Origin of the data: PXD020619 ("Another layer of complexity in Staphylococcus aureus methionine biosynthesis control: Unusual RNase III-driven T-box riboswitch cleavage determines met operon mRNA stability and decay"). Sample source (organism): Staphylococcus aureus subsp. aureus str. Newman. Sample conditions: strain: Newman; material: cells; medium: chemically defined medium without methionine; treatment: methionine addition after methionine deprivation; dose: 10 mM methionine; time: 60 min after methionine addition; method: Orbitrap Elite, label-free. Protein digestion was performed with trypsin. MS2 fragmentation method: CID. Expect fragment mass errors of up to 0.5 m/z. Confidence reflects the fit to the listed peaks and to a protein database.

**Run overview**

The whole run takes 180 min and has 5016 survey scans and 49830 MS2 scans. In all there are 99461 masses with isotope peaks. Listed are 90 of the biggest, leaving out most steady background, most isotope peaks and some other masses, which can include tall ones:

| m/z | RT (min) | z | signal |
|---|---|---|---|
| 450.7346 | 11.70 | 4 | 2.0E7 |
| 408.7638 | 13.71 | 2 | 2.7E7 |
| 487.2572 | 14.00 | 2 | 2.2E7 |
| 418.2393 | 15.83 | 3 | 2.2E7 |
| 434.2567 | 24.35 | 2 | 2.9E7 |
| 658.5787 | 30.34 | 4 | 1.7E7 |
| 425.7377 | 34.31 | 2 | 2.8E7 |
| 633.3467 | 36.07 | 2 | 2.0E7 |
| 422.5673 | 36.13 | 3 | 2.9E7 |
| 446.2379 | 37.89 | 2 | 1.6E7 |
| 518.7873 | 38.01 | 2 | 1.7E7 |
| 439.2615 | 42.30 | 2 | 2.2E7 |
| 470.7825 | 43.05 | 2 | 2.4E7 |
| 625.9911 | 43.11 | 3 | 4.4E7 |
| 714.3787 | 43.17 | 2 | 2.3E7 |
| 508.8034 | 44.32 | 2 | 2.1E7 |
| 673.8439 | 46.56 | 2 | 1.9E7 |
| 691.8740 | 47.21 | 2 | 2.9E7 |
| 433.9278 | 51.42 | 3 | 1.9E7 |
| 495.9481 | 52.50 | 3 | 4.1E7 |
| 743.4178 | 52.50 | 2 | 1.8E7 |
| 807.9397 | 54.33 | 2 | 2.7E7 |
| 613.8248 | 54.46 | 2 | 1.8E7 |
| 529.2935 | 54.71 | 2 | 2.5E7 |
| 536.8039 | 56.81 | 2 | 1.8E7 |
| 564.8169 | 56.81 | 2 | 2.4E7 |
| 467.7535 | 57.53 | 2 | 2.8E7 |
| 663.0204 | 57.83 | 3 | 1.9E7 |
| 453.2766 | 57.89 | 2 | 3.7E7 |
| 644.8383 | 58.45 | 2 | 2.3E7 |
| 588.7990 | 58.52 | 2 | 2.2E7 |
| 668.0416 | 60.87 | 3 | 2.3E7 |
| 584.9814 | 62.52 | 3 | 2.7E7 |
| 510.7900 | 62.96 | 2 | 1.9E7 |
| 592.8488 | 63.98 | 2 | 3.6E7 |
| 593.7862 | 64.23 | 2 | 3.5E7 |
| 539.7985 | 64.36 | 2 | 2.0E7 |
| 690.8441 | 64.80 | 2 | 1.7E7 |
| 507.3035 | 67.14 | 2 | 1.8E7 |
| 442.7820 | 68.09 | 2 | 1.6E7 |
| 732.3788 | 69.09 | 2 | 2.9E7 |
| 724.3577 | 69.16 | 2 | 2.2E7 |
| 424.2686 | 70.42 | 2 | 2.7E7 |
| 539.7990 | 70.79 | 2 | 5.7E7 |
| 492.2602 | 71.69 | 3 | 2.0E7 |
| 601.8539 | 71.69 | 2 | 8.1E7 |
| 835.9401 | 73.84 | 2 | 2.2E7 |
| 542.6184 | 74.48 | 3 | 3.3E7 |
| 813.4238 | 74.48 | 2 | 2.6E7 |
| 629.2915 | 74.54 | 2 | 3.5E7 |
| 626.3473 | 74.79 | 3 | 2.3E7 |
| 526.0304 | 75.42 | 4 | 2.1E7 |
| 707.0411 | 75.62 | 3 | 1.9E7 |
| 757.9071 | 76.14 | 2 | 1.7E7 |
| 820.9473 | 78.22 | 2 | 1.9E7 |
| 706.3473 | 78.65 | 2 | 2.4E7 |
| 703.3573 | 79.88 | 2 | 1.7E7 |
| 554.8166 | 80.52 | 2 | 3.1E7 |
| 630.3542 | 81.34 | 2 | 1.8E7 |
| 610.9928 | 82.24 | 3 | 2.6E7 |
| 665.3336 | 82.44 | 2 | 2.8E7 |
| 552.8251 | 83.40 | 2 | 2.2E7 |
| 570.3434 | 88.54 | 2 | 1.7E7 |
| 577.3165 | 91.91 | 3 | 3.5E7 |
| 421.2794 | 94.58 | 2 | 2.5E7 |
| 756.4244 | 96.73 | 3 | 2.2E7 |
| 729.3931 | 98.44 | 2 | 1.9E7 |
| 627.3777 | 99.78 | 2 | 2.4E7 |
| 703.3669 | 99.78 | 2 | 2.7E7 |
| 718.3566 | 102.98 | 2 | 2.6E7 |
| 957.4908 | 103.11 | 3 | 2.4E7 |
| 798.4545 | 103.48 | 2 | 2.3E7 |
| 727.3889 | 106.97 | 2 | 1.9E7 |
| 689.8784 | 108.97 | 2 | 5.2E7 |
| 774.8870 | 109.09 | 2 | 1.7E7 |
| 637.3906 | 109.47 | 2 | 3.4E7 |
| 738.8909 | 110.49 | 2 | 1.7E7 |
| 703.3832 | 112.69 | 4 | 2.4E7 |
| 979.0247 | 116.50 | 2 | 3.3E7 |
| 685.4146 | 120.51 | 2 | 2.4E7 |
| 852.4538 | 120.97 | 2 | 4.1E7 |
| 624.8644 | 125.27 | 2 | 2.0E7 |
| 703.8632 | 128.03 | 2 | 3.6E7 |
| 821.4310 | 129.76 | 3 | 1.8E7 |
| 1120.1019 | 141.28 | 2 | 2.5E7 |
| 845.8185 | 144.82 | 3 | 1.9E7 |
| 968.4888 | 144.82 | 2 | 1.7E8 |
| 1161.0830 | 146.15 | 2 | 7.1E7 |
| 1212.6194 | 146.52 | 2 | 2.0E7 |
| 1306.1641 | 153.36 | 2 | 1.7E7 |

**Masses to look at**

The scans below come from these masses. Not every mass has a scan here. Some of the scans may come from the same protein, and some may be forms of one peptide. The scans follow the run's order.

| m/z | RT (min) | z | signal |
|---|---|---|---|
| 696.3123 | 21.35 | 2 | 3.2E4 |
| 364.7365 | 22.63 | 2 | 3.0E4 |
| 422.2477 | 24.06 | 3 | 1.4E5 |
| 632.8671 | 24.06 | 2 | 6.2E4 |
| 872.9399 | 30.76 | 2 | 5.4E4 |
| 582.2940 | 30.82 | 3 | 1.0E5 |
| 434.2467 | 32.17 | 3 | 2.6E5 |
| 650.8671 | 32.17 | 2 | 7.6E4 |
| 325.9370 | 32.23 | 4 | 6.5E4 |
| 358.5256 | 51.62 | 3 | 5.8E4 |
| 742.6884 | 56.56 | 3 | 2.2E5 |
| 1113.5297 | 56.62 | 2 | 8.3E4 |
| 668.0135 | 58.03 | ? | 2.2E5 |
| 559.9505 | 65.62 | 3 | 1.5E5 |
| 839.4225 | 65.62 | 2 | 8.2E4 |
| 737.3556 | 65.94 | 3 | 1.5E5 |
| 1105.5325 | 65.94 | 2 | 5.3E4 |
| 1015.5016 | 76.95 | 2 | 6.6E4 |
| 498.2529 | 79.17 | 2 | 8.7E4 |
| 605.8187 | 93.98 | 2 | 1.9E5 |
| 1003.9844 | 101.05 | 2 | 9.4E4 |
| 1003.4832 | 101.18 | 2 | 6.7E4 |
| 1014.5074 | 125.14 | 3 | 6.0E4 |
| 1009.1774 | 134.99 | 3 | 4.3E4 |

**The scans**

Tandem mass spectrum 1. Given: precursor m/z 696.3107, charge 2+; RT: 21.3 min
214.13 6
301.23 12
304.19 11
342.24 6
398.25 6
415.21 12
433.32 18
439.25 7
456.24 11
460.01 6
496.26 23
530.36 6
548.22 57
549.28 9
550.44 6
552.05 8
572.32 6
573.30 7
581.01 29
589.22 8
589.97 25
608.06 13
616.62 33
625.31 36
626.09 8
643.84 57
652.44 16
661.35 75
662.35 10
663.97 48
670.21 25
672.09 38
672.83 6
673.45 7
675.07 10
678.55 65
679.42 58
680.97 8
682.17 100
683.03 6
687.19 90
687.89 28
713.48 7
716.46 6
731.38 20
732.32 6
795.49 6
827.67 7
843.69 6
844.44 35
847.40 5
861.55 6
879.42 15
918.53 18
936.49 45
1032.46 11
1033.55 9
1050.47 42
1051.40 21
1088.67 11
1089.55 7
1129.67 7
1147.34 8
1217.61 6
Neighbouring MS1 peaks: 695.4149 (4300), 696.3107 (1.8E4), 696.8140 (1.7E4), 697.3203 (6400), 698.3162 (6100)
Ion assignments: prec-H2O++ at 687.19, y5 at 661.35, y4 at 548.22, y7 at 936.49, y8 at 1050.47, y10++ at 625.31, b8 at 844.44, y9-H2O++ at 581.01, y9++ at 589.97, b6-NH3 at 496.26, y8 M+1 at 1051.40, b7 at 731.38, y3 at 433.32, y6 at 879.42, y3-H2O at 415.21, b5 at 456.24, y8-H2O at 1032.46, y2 at 304.19, y5 M+1 at 662.35, y4 M+1 at 549.28, y8-H2O M+1 at 1033.55, b7-H2O at 713.48, b5-NH3 at 439.25, b7 M+1 at 732.32, b4 at 342.24, b3 at 214.13, b11 at 1217.61, y6-H2O at 861.55, y4-H2O at 530.36
Plausible peptides: {"AAAQNGW(+31.99)IDEER": "probable, 90%"}

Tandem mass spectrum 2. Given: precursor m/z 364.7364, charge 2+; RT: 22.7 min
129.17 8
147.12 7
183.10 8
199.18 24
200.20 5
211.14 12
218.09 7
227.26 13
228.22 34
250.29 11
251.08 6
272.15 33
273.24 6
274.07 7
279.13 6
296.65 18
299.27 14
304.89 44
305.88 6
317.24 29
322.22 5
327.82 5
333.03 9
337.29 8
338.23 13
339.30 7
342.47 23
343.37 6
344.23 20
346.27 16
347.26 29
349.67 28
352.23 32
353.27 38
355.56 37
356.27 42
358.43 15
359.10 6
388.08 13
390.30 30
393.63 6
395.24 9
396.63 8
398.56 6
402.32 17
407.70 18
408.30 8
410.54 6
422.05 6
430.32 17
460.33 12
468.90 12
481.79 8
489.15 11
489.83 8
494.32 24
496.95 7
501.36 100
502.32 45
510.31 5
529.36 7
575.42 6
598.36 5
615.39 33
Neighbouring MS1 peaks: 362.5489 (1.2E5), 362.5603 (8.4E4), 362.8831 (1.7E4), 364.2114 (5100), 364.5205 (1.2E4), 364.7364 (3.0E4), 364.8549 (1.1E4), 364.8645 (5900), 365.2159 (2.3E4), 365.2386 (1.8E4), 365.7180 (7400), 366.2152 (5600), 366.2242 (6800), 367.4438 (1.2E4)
Ion assignments: y5 at 501.36, y5 M+1 at 502.32, prec-H2O++ at 355.56, b2 at 228.22, y6 at 615.39, y3 at 317.24, b5-NH3 at 494.32, y4 at 430.32, b3 or y3-H2O at 299.27, b2-NH3 at 211.14, b4-NH3 at 395.24, y1-H2O at 129.17, y2 at 218.09, y1 at 147.12, y6-NH3 at 598.36
Plausible peptides: {"LNAIVAK": "probable, 95%"}

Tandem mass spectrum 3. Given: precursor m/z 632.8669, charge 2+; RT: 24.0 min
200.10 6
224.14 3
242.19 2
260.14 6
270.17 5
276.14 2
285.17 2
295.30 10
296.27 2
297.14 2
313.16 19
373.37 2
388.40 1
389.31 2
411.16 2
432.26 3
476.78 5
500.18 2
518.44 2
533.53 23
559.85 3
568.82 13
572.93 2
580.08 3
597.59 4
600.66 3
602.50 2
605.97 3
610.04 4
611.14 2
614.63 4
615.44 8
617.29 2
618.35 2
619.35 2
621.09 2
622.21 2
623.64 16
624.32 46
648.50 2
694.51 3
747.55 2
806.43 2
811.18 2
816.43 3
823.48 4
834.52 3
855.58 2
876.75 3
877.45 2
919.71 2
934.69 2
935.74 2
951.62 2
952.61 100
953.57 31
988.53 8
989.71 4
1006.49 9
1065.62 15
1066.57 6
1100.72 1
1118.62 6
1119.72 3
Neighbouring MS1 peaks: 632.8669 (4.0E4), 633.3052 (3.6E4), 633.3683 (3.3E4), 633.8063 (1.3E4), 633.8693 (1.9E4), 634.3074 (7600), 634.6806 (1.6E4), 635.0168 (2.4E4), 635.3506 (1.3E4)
Ion assignments: y8 at 952.61, y8 M+1 at 953.57, y9++ at 533.53, b3 at 313.16, prec-H2O++ at 623.64, y9 at 1065.62, b3-H2O at 295.30, y9 M+1 at 1066.57, b2 at 200.10, b10 at 1118.62, y8++ at 476.78, y10++ at 597.59, b10 M+1 at 1119.72, y7 at 855.58, y5 at 617.29
Plausible peptides: {"AKIPTHVEIEK": "confident, 99%"}

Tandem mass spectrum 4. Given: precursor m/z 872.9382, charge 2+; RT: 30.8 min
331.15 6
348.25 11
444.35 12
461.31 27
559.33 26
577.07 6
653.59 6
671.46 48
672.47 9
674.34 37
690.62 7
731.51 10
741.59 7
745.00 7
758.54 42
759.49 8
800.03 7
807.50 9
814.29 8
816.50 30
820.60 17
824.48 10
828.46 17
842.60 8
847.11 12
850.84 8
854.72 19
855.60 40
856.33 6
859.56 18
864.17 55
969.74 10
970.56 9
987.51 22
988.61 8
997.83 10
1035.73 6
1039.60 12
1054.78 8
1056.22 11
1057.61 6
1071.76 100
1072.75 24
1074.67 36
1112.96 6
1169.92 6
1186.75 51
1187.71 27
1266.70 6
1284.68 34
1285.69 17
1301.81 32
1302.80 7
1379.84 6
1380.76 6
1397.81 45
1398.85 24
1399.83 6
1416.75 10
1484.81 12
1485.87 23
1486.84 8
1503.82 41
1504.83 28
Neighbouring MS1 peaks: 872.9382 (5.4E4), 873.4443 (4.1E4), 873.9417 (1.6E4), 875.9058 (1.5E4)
Ion assignments: y10 at 1071.76, prec-H2O++ at 864.17, y11 at 1186.75, y6 at 671.46, b13 at 1397.81, y7 at 758.54, y14 at 1503.82, b6 at 674.34, b10 at 1074.67, b12 at 1284.68, y12 at 1301.81, y15++ at 816.50, y14 M+1 at 1504.83, y4 at 461.31, y11 M+1 at 1187.71, b5 at 559.33, y10 M+1 at 1072.75, b13 M+1 at 1398.85, y14-H2O at 1485.87, b9 at 987.51, b8 at 859.56, b12 M+1 at 1285.69, b14 at 1484.81, b4 at 444.35, y3 at 348.25, y13 at 1416.75, b7 at 731.51, y6 M+1 at 672.47, y15-H2O++ at 807.50, b9 M+1 at 988.61, y14-H2O M+1 at 1486.84, y7 M+1 at 759.49, y10-NH3 at 1054.78, y12 M+1 at 1302.80, b15++ at 800.03, y7-NH3 at 741.59, b10-NH3 at 1057.61, b13-H2O at 1379.84, y6-H2O at 653.59, b12-H2O at 1266.70
Plausible peptides: {"LKSDDDGQQSPILSNK": "confident, 99%"}

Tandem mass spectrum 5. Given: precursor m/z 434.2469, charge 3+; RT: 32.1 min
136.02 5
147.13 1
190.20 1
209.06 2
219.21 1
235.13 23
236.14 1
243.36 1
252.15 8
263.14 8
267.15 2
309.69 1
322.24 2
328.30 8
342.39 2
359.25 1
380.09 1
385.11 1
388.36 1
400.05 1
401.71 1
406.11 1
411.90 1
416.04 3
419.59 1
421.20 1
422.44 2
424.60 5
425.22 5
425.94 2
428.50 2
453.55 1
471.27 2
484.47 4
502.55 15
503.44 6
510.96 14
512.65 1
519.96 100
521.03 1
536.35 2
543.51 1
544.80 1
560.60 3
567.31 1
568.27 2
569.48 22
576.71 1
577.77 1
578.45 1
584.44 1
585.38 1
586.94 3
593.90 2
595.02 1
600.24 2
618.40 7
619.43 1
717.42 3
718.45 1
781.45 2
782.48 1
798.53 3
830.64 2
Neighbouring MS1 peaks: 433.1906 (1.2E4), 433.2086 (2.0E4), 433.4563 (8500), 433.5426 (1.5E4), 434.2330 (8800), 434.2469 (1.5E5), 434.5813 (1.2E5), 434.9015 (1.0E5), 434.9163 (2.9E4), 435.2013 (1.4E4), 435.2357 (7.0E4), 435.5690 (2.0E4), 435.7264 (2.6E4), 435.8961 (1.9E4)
Ion assignments: y9++ at 519.96, a2 at 235.13, y9-H2O++ at 510.96, b2 at 263.14, y4++ at 252.15, y5 at 618.40, y8++ at 484.47, y7++ at 416.04, y6 at 717.42, b7 at 798.53, prec-H2O+++ at 428.50, y7 at 830.64, b6++ at 342.39, y6 M+1 at 718.45, y5 M+1 at 619.43
Plausible peptides: {"YVAHLVDDKIK": "confident, 99%"}

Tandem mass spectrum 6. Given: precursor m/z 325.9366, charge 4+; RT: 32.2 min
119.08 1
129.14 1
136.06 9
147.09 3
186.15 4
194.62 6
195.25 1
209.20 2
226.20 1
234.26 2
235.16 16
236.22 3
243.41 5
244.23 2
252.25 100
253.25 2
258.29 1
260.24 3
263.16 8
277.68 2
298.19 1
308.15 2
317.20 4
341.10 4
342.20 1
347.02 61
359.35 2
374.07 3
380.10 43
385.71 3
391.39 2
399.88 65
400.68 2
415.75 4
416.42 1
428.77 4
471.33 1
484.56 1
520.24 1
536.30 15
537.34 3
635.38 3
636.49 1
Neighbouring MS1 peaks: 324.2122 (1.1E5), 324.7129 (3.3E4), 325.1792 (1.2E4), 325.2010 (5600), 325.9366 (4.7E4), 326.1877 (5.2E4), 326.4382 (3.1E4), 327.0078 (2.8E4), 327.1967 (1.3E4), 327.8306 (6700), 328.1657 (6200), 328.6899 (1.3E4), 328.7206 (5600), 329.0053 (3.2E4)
The same neutral mass as scan 5, at another charge and at about the same time. Shared peaks include that scan's b2, y4++ and y7++.
Ion assignments: y4++ at 252.25, b7++ at 399.88, y9+++ at 347.02, y10+++ at 380.10, a2 at 235.16, imm(Y) at 136.06, b2 at 263.16, y3++ at 194.62, y7++ at 415.75, y2 at 260.24, y1 at 147.09, y6++ at 359.35
Plausible peptides: {"YVAHLVDDKIK": "confident, 99%"}

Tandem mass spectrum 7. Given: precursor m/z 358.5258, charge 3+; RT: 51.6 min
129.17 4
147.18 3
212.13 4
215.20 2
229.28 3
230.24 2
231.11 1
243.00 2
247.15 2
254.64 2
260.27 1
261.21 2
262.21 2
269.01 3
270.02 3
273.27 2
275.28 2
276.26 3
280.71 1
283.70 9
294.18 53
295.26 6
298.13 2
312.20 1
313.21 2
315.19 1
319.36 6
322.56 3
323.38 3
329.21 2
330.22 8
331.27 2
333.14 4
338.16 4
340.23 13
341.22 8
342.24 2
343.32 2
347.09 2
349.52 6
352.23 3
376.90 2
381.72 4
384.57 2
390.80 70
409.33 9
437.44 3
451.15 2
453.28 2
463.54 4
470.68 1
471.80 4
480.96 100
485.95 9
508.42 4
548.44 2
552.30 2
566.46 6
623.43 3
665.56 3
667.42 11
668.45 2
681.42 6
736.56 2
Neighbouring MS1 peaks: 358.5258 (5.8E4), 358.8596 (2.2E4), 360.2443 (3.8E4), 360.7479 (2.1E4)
Ion assignments: y8++ at 480.96, b7++ at 390.80, y2 at 294.18, b5++ at 283.70, y3 at 409.33, b5 at 566.46, y4 at 508.42, y1-H2O at 129.17, b3 at 338.16, y5 at 623.43, y7++ at 437.44, y1 at 147.18, b6 at 665.56, y2-H2O at 276.26
Plausible peptides: {"LSHLDVDFK": "confident, 99%"}

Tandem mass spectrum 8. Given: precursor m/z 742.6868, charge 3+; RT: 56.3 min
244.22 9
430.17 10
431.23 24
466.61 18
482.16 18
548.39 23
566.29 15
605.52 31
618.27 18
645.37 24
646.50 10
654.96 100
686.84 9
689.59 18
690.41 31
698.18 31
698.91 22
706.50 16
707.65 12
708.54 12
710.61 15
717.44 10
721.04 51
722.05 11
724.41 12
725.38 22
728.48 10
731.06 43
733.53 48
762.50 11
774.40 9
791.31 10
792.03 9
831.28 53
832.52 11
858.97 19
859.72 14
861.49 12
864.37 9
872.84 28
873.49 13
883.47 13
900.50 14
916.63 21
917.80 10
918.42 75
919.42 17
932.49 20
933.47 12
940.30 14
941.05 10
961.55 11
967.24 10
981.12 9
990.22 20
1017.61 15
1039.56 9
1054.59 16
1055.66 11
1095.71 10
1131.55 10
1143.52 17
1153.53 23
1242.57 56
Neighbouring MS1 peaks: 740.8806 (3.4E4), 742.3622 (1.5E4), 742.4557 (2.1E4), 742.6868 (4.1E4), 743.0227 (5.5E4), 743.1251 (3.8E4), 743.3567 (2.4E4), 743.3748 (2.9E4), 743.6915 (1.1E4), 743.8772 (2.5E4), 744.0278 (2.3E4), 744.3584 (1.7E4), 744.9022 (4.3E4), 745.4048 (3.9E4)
Ion assignments: b12++ at 654.96, y8 at 918.42, y7 at 831.28, b13++ at 698.18, b11++ at 605.52, b16++ at 872.84, y5 at 645.37, b8++ at 431.23, b10++ or b5-H2O at 548.39, b17++ at 916.63, b9 at 932.49, b18++ at 990.22, y4 at 482.16, b13-H2O++ at 689.59, y8 M+1 at 919.42, y9 at 1017.61, b5 or y10++ at 566.29, b9 M+1 at 933.47, b8 at 861.49, b7 at 762.50, y5 M+1 at 646.50, b10 at 1095.71, b15++ at 791.31, y10 at 1131.55, y6 at 774.40, b18-H2O++ at 981.12
Plausible peptides: {"NHTNVPVVAYNVSGEYSM(+15.99)TK": "confident, 99%"}

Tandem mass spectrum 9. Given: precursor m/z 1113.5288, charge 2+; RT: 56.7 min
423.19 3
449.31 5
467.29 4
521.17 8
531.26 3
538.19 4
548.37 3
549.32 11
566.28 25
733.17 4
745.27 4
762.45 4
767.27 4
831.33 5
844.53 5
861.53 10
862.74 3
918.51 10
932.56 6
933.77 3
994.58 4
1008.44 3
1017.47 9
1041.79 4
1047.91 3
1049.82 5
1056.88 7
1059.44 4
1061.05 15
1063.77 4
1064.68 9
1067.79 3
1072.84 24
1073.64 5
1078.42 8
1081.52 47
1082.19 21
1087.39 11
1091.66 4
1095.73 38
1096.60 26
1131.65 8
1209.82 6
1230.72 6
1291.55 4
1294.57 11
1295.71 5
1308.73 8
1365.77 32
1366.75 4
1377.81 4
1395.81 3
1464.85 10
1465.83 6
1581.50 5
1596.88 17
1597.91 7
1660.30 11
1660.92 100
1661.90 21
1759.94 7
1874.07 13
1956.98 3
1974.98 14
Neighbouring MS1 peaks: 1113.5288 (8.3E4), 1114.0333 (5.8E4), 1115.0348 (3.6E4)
Same neutral mass as scan 8, in a different charge state and at about the same time. Shared peaks include scan 8's b7, b8, b9, b10, y8, y9 and y10.
Ion assignments: y15 at 1660.92, b10 at 1095.73, y12 at 1365.77, b10 M+1 at 1096.60, b5 at 566.28, y15 M+1 at 1661.90, y18 at 1974.98, y17 at 1874.07, b5-NH3 at 549.32, y11 at 1294.57, y13 at 1464.85, b8 at 861.53, y8 at 918.51, y9 at 1017.47, y10 at 1131.65, b12 at 1308.73, y19++ at 1056.88, y16 at 1759.94, b11 at 1209.82, y13 M+1 at 1465.83, b9 at 932.56, b8-NH3 at 844.53, b4-H2O at 449.31, y11 M+1 at 1295.71, y12 M+1 at 1366.75, b7 at 762.45, b4 at 467.29, y13++ at 733.17, b13-H2O at 1377.81, y18-H2O at 1956.98, b13 at 1395.81, b5-H2O at 548.37
Plausible peptides: {"NHTNVPVVAYNVSGEYSM(+15.99)TK": "confident, 99%"}

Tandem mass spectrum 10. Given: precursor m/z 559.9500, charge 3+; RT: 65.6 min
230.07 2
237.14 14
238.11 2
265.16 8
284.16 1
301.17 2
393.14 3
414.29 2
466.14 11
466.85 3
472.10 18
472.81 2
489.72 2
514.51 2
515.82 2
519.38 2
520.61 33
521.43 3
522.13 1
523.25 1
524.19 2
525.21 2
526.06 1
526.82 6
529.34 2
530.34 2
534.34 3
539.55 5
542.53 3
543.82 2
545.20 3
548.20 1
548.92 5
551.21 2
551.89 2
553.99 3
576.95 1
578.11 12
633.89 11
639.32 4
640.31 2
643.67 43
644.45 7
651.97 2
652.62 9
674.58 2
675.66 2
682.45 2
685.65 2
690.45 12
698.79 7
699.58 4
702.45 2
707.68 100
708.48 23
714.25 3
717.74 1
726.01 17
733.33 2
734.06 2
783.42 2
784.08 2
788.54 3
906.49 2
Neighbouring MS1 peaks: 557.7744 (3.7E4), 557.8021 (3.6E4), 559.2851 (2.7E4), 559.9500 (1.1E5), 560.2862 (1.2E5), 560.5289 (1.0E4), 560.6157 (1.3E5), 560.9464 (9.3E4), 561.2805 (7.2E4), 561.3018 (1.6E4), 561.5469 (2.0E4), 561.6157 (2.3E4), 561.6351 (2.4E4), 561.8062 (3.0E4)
Ion assignments: y12++ at 707.68, y11++ at 643.67, y9++ at 520.61, y8++ or y12+++ at 472.10, a2 at 237.14, y10++ at 578.11, y12-H2O+++ at 466.14, b2 at 265.16, b9++ at 539.55, b5 at 639.32, b3 at 393.14, b4 at 524.19, b5 M+1 at 640.31
Plausible peptides: {"TYQMDPANRLEALR": "confident, 99%"}

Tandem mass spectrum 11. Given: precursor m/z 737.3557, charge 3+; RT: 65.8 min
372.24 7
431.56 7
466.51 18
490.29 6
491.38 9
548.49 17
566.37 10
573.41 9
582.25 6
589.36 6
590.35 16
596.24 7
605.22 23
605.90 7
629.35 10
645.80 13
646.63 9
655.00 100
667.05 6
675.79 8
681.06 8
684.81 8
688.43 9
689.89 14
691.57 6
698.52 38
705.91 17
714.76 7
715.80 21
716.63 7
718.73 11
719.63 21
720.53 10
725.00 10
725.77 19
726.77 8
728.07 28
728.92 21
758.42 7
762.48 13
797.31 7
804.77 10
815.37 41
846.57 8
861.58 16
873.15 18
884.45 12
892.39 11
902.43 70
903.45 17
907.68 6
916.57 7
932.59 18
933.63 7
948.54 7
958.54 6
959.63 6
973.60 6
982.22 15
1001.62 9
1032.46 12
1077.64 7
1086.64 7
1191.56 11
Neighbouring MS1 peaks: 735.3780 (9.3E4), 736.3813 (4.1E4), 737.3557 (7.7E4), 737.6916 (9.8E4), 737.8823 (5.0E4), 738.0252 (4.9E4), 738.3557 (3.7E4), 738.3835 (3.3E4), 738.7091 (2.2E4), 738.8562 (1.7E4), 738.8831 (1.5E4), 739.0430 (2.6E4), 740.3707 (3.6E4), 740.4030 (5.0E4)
Relative to scan 8, this peptide measures about 15.99 Da lighter. The peaks in common include that scan's b7, b8, b8++, b9, b12++, b13++, b16++ and b17++. Shifted by that mass, divided by the ion's charge: scan 8's b18++ to 982.22, y5 to 629.35, y6 to 758.42, y7 to 815.37, y8 to 902.43.
Ion assignments: b12++ at 655.00, y8 at 902.43, y7 at 815.37, b13++ at 698.52, b9 at 932.59, b16++ at 873.15, b10++ at 548.49, y8 M+1 at 903.45, b8 at 861.58, b18++ at 982.22, b7 at 762.48, b19++ at 1032.46, y8-H2O at 884.45, y13++ at 725.00, y5 at 629.35, b5 at 566.37, y9 at 1001.62, b17++ at 916.57, b8++ at 431.56, y6 at 758.42, b9 M+1 at 933.63, b10-H2O at 1077.64, b17-H2O++ at 907.68
Plausible peptides: {"NHTNVPVVAYNVSGEYSMTK": "confident, 99%"}

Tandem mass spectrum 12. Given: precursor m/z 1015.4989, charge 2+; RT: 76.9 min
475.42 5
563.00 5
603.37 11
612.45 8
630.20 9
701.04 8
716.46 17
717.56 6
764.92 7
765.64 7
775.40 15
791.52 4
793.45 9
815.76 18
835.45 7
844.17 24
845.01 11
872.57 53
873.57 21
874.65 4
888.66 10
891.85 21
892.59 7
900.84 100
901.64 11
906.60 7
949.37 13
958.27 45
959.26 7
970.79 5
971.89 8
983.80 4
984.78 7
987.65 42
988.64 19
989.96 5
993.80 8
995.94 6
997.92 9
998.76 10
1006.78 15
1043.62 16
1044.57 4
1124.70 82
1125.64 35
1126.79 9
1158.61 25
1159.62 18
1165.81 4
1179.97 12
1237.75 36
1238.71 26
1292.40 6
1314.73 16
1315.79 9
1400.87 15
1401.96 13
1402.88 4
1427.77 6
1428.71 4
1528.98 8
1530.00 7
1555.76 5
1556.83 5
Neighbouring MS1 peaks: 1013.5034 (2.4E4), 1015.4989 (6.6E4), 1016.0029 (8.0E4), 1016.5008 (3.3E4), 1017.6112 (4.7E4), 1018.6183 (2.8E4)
Ion assignments: y17++ at 900.84, y10 at 1124.70, y8 at 872.57, y18++ at 958.27, y9 at 987.65, y11 at 1237.75, y10 M+1 at 1125.64, y11 M+1 at 1238.71, b11 at 1158.61, y16++ at 844.17, y8 M+1 at 873.57, y9 M+1 at 988.64, y15++ or y7 at 815.76, b11 M+1 at 1159.62, y6 at 716.46, b13 at 1314.73, b10 at 1043.62, b8-H2O at 775.40, y12 at 1400.87, prec-H2O++ at 1006.78, y12 M+1 at 1401.96, y5 at 603.37, b13 M+1 at 1315.79, b8 at 793.45, y14 at 1528.98, b7-H2O at 612.45, y12++ at 701.04, y14 M+1 at 1530.00, y14++ at 764.92, b9 at 906.60, b14 at 1427.77, y6 M+1 at 717.56, b15 at 1555.76, y4 at 475.42, y10++ at 563.00, b15 M+1 at 1556.83, b10 M+1 at 1044.57, b14 M+1 at 1428.71
Plausible peptides: {"DDIGTGAYIHDGVIQQATR": "confident, 99%"}

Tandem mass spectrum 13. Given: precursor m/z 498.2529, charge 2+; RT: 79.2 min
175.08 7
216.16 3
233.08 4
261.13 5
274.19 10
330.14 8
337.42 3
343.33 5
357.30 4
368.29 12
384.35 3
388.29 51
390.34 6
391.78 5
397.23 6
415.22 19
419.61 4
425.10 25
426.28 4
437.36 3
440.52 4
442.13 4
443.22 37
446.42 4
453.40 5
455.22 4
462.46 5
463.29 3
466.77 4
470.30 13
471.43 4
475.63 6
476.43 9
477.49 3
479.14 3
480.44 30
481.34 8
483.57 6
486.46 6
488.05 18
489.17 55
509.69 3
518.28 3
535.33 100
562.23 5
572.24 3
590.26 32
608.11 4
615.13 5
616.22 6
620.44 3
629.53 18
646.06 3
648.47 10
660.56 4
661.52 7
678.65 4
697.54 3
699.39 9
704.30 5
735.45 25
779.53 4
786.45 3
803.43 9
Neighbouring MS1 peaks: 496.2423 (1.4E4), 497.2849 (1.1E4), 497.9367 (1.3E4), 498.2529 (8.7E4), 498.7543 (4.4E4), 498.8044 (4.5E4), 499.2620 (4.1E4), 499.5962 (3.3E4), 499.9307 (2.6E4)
Ion assignments: y4 at 535.33, prec-H2O++ at 489.17, y3 at 388.29, b4-H2O at 443.22, b5-H2O at 590.26, y6 at 735.45, y6++ at 368.29, y2 at 274.19, y5 at 648.47, b7-H2O at 803.43, b3-H2O at 330.14, y1 at 175.08, b2 at 261.13, b6-H2O at 704.30, a2 at 233.08, y4-NH3 at 518.28
Plausible peptides: {"EMSLFNVR": "confident, 99%"}

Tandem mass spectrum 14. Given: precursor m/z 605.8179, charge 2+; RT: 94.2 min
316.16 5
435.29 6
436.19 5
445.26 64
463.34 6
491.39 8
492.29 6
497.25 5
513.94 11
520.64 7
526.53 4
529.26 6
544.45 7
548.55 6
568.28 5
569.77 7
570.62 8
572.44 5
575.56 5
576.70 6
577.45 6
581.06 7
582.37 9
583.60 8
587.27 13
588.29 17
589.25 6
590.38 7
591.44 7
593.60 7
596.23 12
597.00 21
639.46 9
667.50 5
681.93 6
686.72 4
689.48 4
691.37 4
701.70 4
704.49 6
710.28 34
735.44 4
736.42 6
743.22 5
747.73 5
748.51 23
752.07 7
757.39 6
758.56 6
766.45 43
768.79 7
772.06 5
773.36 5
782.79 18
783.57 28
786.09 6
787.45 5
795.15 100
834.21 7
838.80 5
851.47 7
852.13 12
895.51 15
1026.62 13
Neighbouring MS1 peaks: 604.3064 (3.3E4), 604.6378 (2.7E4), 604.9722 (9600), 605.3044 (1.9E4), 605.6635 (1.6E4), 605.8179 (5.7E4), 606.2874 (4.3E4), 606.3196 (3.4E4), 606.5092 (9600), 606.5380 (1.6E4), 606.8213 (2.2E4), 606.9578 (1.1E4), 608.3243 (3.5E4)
Ion assignments: y4 at 445.26, b7 at 766.45, y7 at 748.51, prec-H2O++ at 597.00, y8 at 895.51, y9 at 1026.62, y9++ at 513.94, a5 at 582.37, y5 at 544.45, a4 at 435.29, b4 at 463.34, b6 at 667.50, b3 at 316.16
Plausible peptides: {"AIMFFGVPNSK": "confident, 99%"}

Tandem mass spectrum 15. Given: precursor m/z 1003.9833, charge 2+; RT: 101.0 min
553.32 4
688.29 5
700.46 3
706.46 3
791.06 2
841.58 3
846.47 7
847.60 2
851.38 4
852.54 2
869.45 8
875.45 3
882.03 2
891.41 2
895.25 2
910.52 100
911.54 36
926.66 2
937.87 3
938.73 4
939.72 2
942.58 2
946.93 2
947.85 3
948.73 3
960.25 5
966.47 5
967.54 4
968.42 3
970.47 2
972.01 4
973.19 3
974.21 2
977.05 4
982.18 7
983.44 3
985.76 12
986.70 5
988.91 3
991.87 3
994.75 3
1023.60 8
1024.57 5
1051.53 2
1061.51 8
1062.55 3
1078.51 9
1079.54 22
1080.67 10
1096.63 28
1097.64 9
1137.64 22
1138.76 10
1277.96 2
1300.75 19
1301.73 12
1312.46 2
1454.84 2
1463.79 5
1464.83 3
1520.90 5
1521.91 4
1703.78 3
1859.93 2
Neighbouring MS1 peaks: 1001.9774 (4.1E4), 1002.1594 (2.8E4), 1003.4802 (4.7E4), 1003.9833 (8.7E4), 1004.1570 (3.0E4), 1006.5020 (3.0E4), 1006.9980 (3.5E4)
Ion assignments: y8 at 910.52, y8 M+1 at 911.54, b10 at 1096.63, b10-NH3 at 1079.54, y10 at 1137.64, y11 at 1300.75, y11 M+1 at 1301.73, y10 M+1 at 1138.76, b10-NH3 M+1 at 1080.67, b10 M+1 at 1097.64, b10-H2O at 1078.51, b8 at 869.45, y9 at 1023.60, y12 at 1463.79, y13 at 1520.90, b9-NH3 at 966.47, y9 M+1 at 1024.57, b7-H2O at 688.29, y13 M+1 at 1521.91, b8-H2O at 851.38, y5 at 553.32, b9 at 983.44, y12 M+1 at 1464.83, b7 at 706.46, a8 at 841.58, y6 at 700.46, b8-H2O M+1 at 852.54, b17 at 1859.93
Plausible peptides: {"GLDEAGYYNIPIM(+15.99)SYGVK with an M+1 precursor": "confident, 98%"}

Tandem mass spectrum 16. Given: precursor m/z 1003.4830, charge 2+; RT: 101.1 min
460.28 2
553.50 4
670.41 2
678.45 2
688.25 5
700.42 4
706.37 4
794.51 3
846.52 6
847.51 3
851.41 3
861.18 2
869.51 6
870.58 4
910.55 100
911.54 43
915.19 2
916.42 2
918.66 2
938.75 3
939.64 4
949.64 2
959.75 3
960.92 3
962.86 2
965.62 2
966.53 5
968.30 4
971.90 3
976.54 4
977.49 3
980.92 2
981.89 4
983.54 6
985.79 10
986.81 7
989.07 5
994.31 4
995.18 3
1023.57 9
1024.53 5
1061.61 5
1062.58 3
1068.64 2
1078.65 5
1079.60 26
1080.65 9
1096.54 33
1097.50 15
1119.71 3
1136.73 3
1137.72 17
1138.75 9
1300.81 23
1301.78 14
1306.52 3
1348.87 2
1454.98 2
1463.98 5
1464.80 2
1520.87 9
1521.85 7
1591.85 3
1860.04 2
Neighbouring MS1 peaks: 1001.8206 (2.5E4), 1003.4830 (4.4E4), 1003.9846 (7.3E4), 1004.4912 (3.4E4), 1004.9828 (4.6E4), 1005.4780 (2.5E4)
Ion assignments: y8 at 910.55, y8 M+1 at 911.54, b10 at 1096.54, b10-NH3 at 1079.60, y11 at 1300.81, y10 at 1137.72, b10 M+1 at 1097.50, y11 M+1 at 1301.78, y9 at 1023.57, y10 M+1 at 1138.75, b10-NH3 M+1 at 1080.65, y13 at 1520.87, y13 M+1 at 1521.85, b8 at 869.51, b9 at 983.54, b10-H2O at 1078.65, y9 M+1 at 1024.53, b9-NH3 at 966.53, y12 at 1463.98, b8 M+1 at 870.58, b7 at 706.37, y6 at 700.42, y5 at 553.50, b8-H2O at 851.41, y14 at 1591.85, y10-H2O at 1119.71, a7 at 678.45, b9-H2O at 965.62, b17 at 1860.04, y15++ at 861.18, y16++ at 918.66, a10 at 1068.64, y12 M+1 at 1464.80
Plausible peptides: {"GLDEAGYYNIPIM(+15.99)SYGVK": "confident, 99%"}

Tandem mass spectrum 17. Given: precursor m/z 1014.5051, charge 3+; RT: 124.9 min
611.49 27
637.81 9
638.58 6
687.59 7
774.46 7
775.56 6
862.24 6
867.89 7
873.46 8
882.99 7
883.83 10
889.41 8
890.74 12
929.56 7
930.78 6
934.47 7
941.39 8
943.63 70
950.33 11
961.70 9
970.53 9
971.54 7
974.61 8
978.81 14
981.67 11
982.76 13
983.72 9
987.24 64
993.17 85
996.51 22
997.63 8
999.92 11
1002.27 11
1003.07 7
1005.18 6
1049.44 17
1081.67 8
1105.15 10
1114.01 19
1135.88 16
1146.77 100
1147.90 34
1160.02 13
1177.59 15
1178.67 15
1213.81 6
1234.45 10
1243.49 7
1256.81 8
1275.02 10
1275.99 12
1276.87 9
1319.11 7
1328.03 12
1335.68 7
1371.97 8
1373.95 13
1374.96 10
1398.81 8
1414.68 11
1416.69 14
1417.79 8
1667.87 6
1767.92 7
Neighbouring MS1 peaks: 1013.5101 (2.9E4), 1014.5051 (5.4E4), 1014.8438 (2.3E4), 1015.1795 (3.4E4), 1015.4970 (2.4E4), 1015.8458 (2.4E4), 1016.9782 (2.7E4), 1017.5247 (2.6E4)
Ion assignments: y10 at 1146.77, y10 M+1 at 1147.90, b17++ at 996.51, y19++ at 1114.01, y18++ or y9 at 1049.44, y20++ at 1177.59, y8 at 978.81, y12 at 1373.95, b23++ at 1328.03, y23+++ at 890.74, y11 at 1275.02, y12 M+1 at 1374.96, y21++ at 1234.45, y8-NH3 at 961.70, y11-H2O at 1256.81, y15++ at 882.99, b21++ at 1213.81, b14 at 1667.87
Plausible peptides: {"ELESDLKEGC(+57.02)DM(+15.99)MIVKPALSYLDIVR with an M+1 precursor": "possible, 50%", "ELESDLKEGC(+57.02)DMM(+15.99)IVKPALSYLDIVR with an M+1 precursor": "possible, 40%"}
Positional isomers that this scan does not fully resolve.

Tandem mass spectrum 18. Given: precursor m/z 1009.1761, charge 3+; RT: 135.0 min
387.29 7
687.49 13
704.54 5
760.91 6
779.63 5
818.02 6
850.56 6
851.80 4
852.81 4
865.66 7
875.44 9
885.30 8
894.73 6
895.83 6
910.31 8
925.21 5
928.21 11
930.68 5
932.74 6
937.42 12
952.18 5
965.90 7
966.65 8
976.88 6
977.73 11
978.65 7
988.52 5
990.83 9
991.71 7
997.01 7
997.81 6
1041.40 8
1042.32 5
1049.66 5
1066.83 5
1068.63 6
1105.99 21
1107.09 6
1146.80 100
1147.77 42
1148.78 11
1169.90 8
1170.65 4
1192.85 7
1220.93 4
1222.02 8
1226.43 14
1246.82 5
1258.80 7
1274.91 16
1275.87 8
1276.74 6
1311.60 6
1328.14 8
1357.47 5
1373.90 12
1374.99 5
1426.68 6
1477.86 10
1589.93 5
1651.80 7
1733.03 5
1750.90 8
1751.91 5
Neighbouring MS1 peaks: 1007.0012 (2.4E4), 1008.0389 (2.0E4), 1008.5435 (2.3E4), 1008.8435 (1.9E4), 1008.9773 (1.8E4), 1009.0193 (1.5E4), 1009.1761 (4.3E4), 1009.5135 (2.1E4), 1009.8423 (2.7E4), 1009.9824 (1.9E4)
Ion assignments: y10 at 1146.80, y10 M+1 at 1147.77, y19++ at 1105.99, y11 at 1274.91, y21++ at 1226.43, b6 at 687.49, y12 at 1373.90, y24+++ at 928.21, y15++ at 875.44, y20++ at 1169.90, y18++ at 1041.40, y11 M+1 at 1275.87, y23+++ at 885.30, b15 at 1750.90, b14 at 1651.80, y7 at 865.66, y3 at 387.29, y16++ at 932.74, b13-H2O++ at 760.91, b17++ at 988.52, b15 M+1 at 1751.91, y12 M+1 at 1374.99, y9 at 1049.66, b12++ at 704.54
Plausible peptides: {"ELESDLKEGC(+57.02)DMMIVKPALSYLDIVR with an M+1 precursor": "confident, 99%"}

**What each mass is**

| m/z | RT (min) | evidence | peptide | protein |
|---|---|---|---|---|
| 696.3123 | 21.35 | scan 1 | AAAQNGW(+31.99)IDEER | hemB |
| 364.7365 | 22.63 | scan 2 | LNAIVAK | NWMN_1636 |
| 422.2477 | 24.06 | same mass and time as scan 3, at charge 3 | AKIPTHVEIEK | mazF |
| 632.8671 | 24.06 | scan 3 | AKIPTHVEIEK | mazF |
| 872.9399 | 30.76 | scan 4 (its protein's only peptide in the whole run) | LKSDDDGQQSPILSNK | isdI (rests on one peptide) |
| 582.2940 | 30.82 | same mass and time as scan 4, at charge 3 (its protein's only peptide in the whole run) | LKSDDDGQQSPILSNK | isdI (rests on one peptide) |
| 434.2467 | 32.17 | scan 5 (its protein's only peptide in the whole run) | YVAHLVDDKIK | Cell division protein ZapA (A0A0H3KC94) (rests on one peptide) |
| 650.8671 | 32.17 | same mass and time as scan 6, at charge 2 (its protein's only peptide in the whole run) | YVAHLVDDKIK | Cell division protein ZapA (A0A0H3KC94) (rests on one peptide) |
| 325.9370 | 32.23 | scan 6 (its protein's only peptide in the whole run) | YVAHLVDDKIK | Cell division protein ZapA (A0A0H3KC94) (rests on one peptide) |
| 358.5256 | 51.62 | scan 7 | LSHLDVDFK | NWMN_1636 |
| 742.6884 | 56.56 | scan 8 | NHTNVPVVAYNVSGEYSM(+15.99)TK | hemB |
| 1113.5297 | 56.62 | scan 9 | NHTNVPVVAYNVSGEYSM(+15.99)TK | hemB |
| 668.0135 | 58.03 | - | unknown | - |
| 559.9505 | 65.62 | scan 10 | TYQMDPANRLEALR | hemB |
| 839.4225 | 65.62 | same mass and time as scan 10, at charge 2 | TYQMDPANRLEALR | hemB |
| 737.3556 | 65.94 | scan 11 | NHTNVPVVAYNVSGEYSMTK | hemB |
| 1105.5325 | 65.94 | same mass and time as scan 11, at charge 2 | NHTNVPVVAYNVSGEYSMTK | hemB |
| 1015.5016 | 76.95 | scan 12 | DDIGTGAYIHDGVIQQATR | hemB |
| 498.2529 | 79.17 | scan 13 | EMSLFNVR | NWMN_1636 |
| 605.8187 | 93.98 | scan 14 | AIMFFGVPNSK | hemB |
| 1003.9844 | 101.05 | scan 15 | GLDEAGYYNIPIM(+15.99)SYGVK with an M+1 precursor | hemB |
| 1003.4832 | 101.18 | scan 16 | GLDEAGYYNIPIM(+15.99)SYGVK | hemB |
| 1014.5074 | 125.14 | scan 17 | ELESDLKEGC(+57.02)DM(+15.99)MIVKPALSYLDIVR with an M+1 precursor (site uncertain) | hemB |
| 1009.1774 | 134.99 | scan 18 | ELESDLKEGC(+57.02)DMMIVKPALSYLDIVR with an M+1 precursor | hemB |

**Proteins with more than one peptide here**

- Scans 1, 8, 9, 10, 11, 12, 14, 15, 16, 17 and 18: 7 peptides of Delta-aminolevulinic acid dehydratase (hemB, P64333). These scans cover residues 73-102, 178-195, 219-258 and 262-293 of its 324 residues.
- Scans 2, 7 and 13: 3 peptides of UPF0354 protein NWMN_1636 (NWMN_1636, A6QHS6). These scans cover residues 14-22, 45-51 and 147-154 of its 285 residues.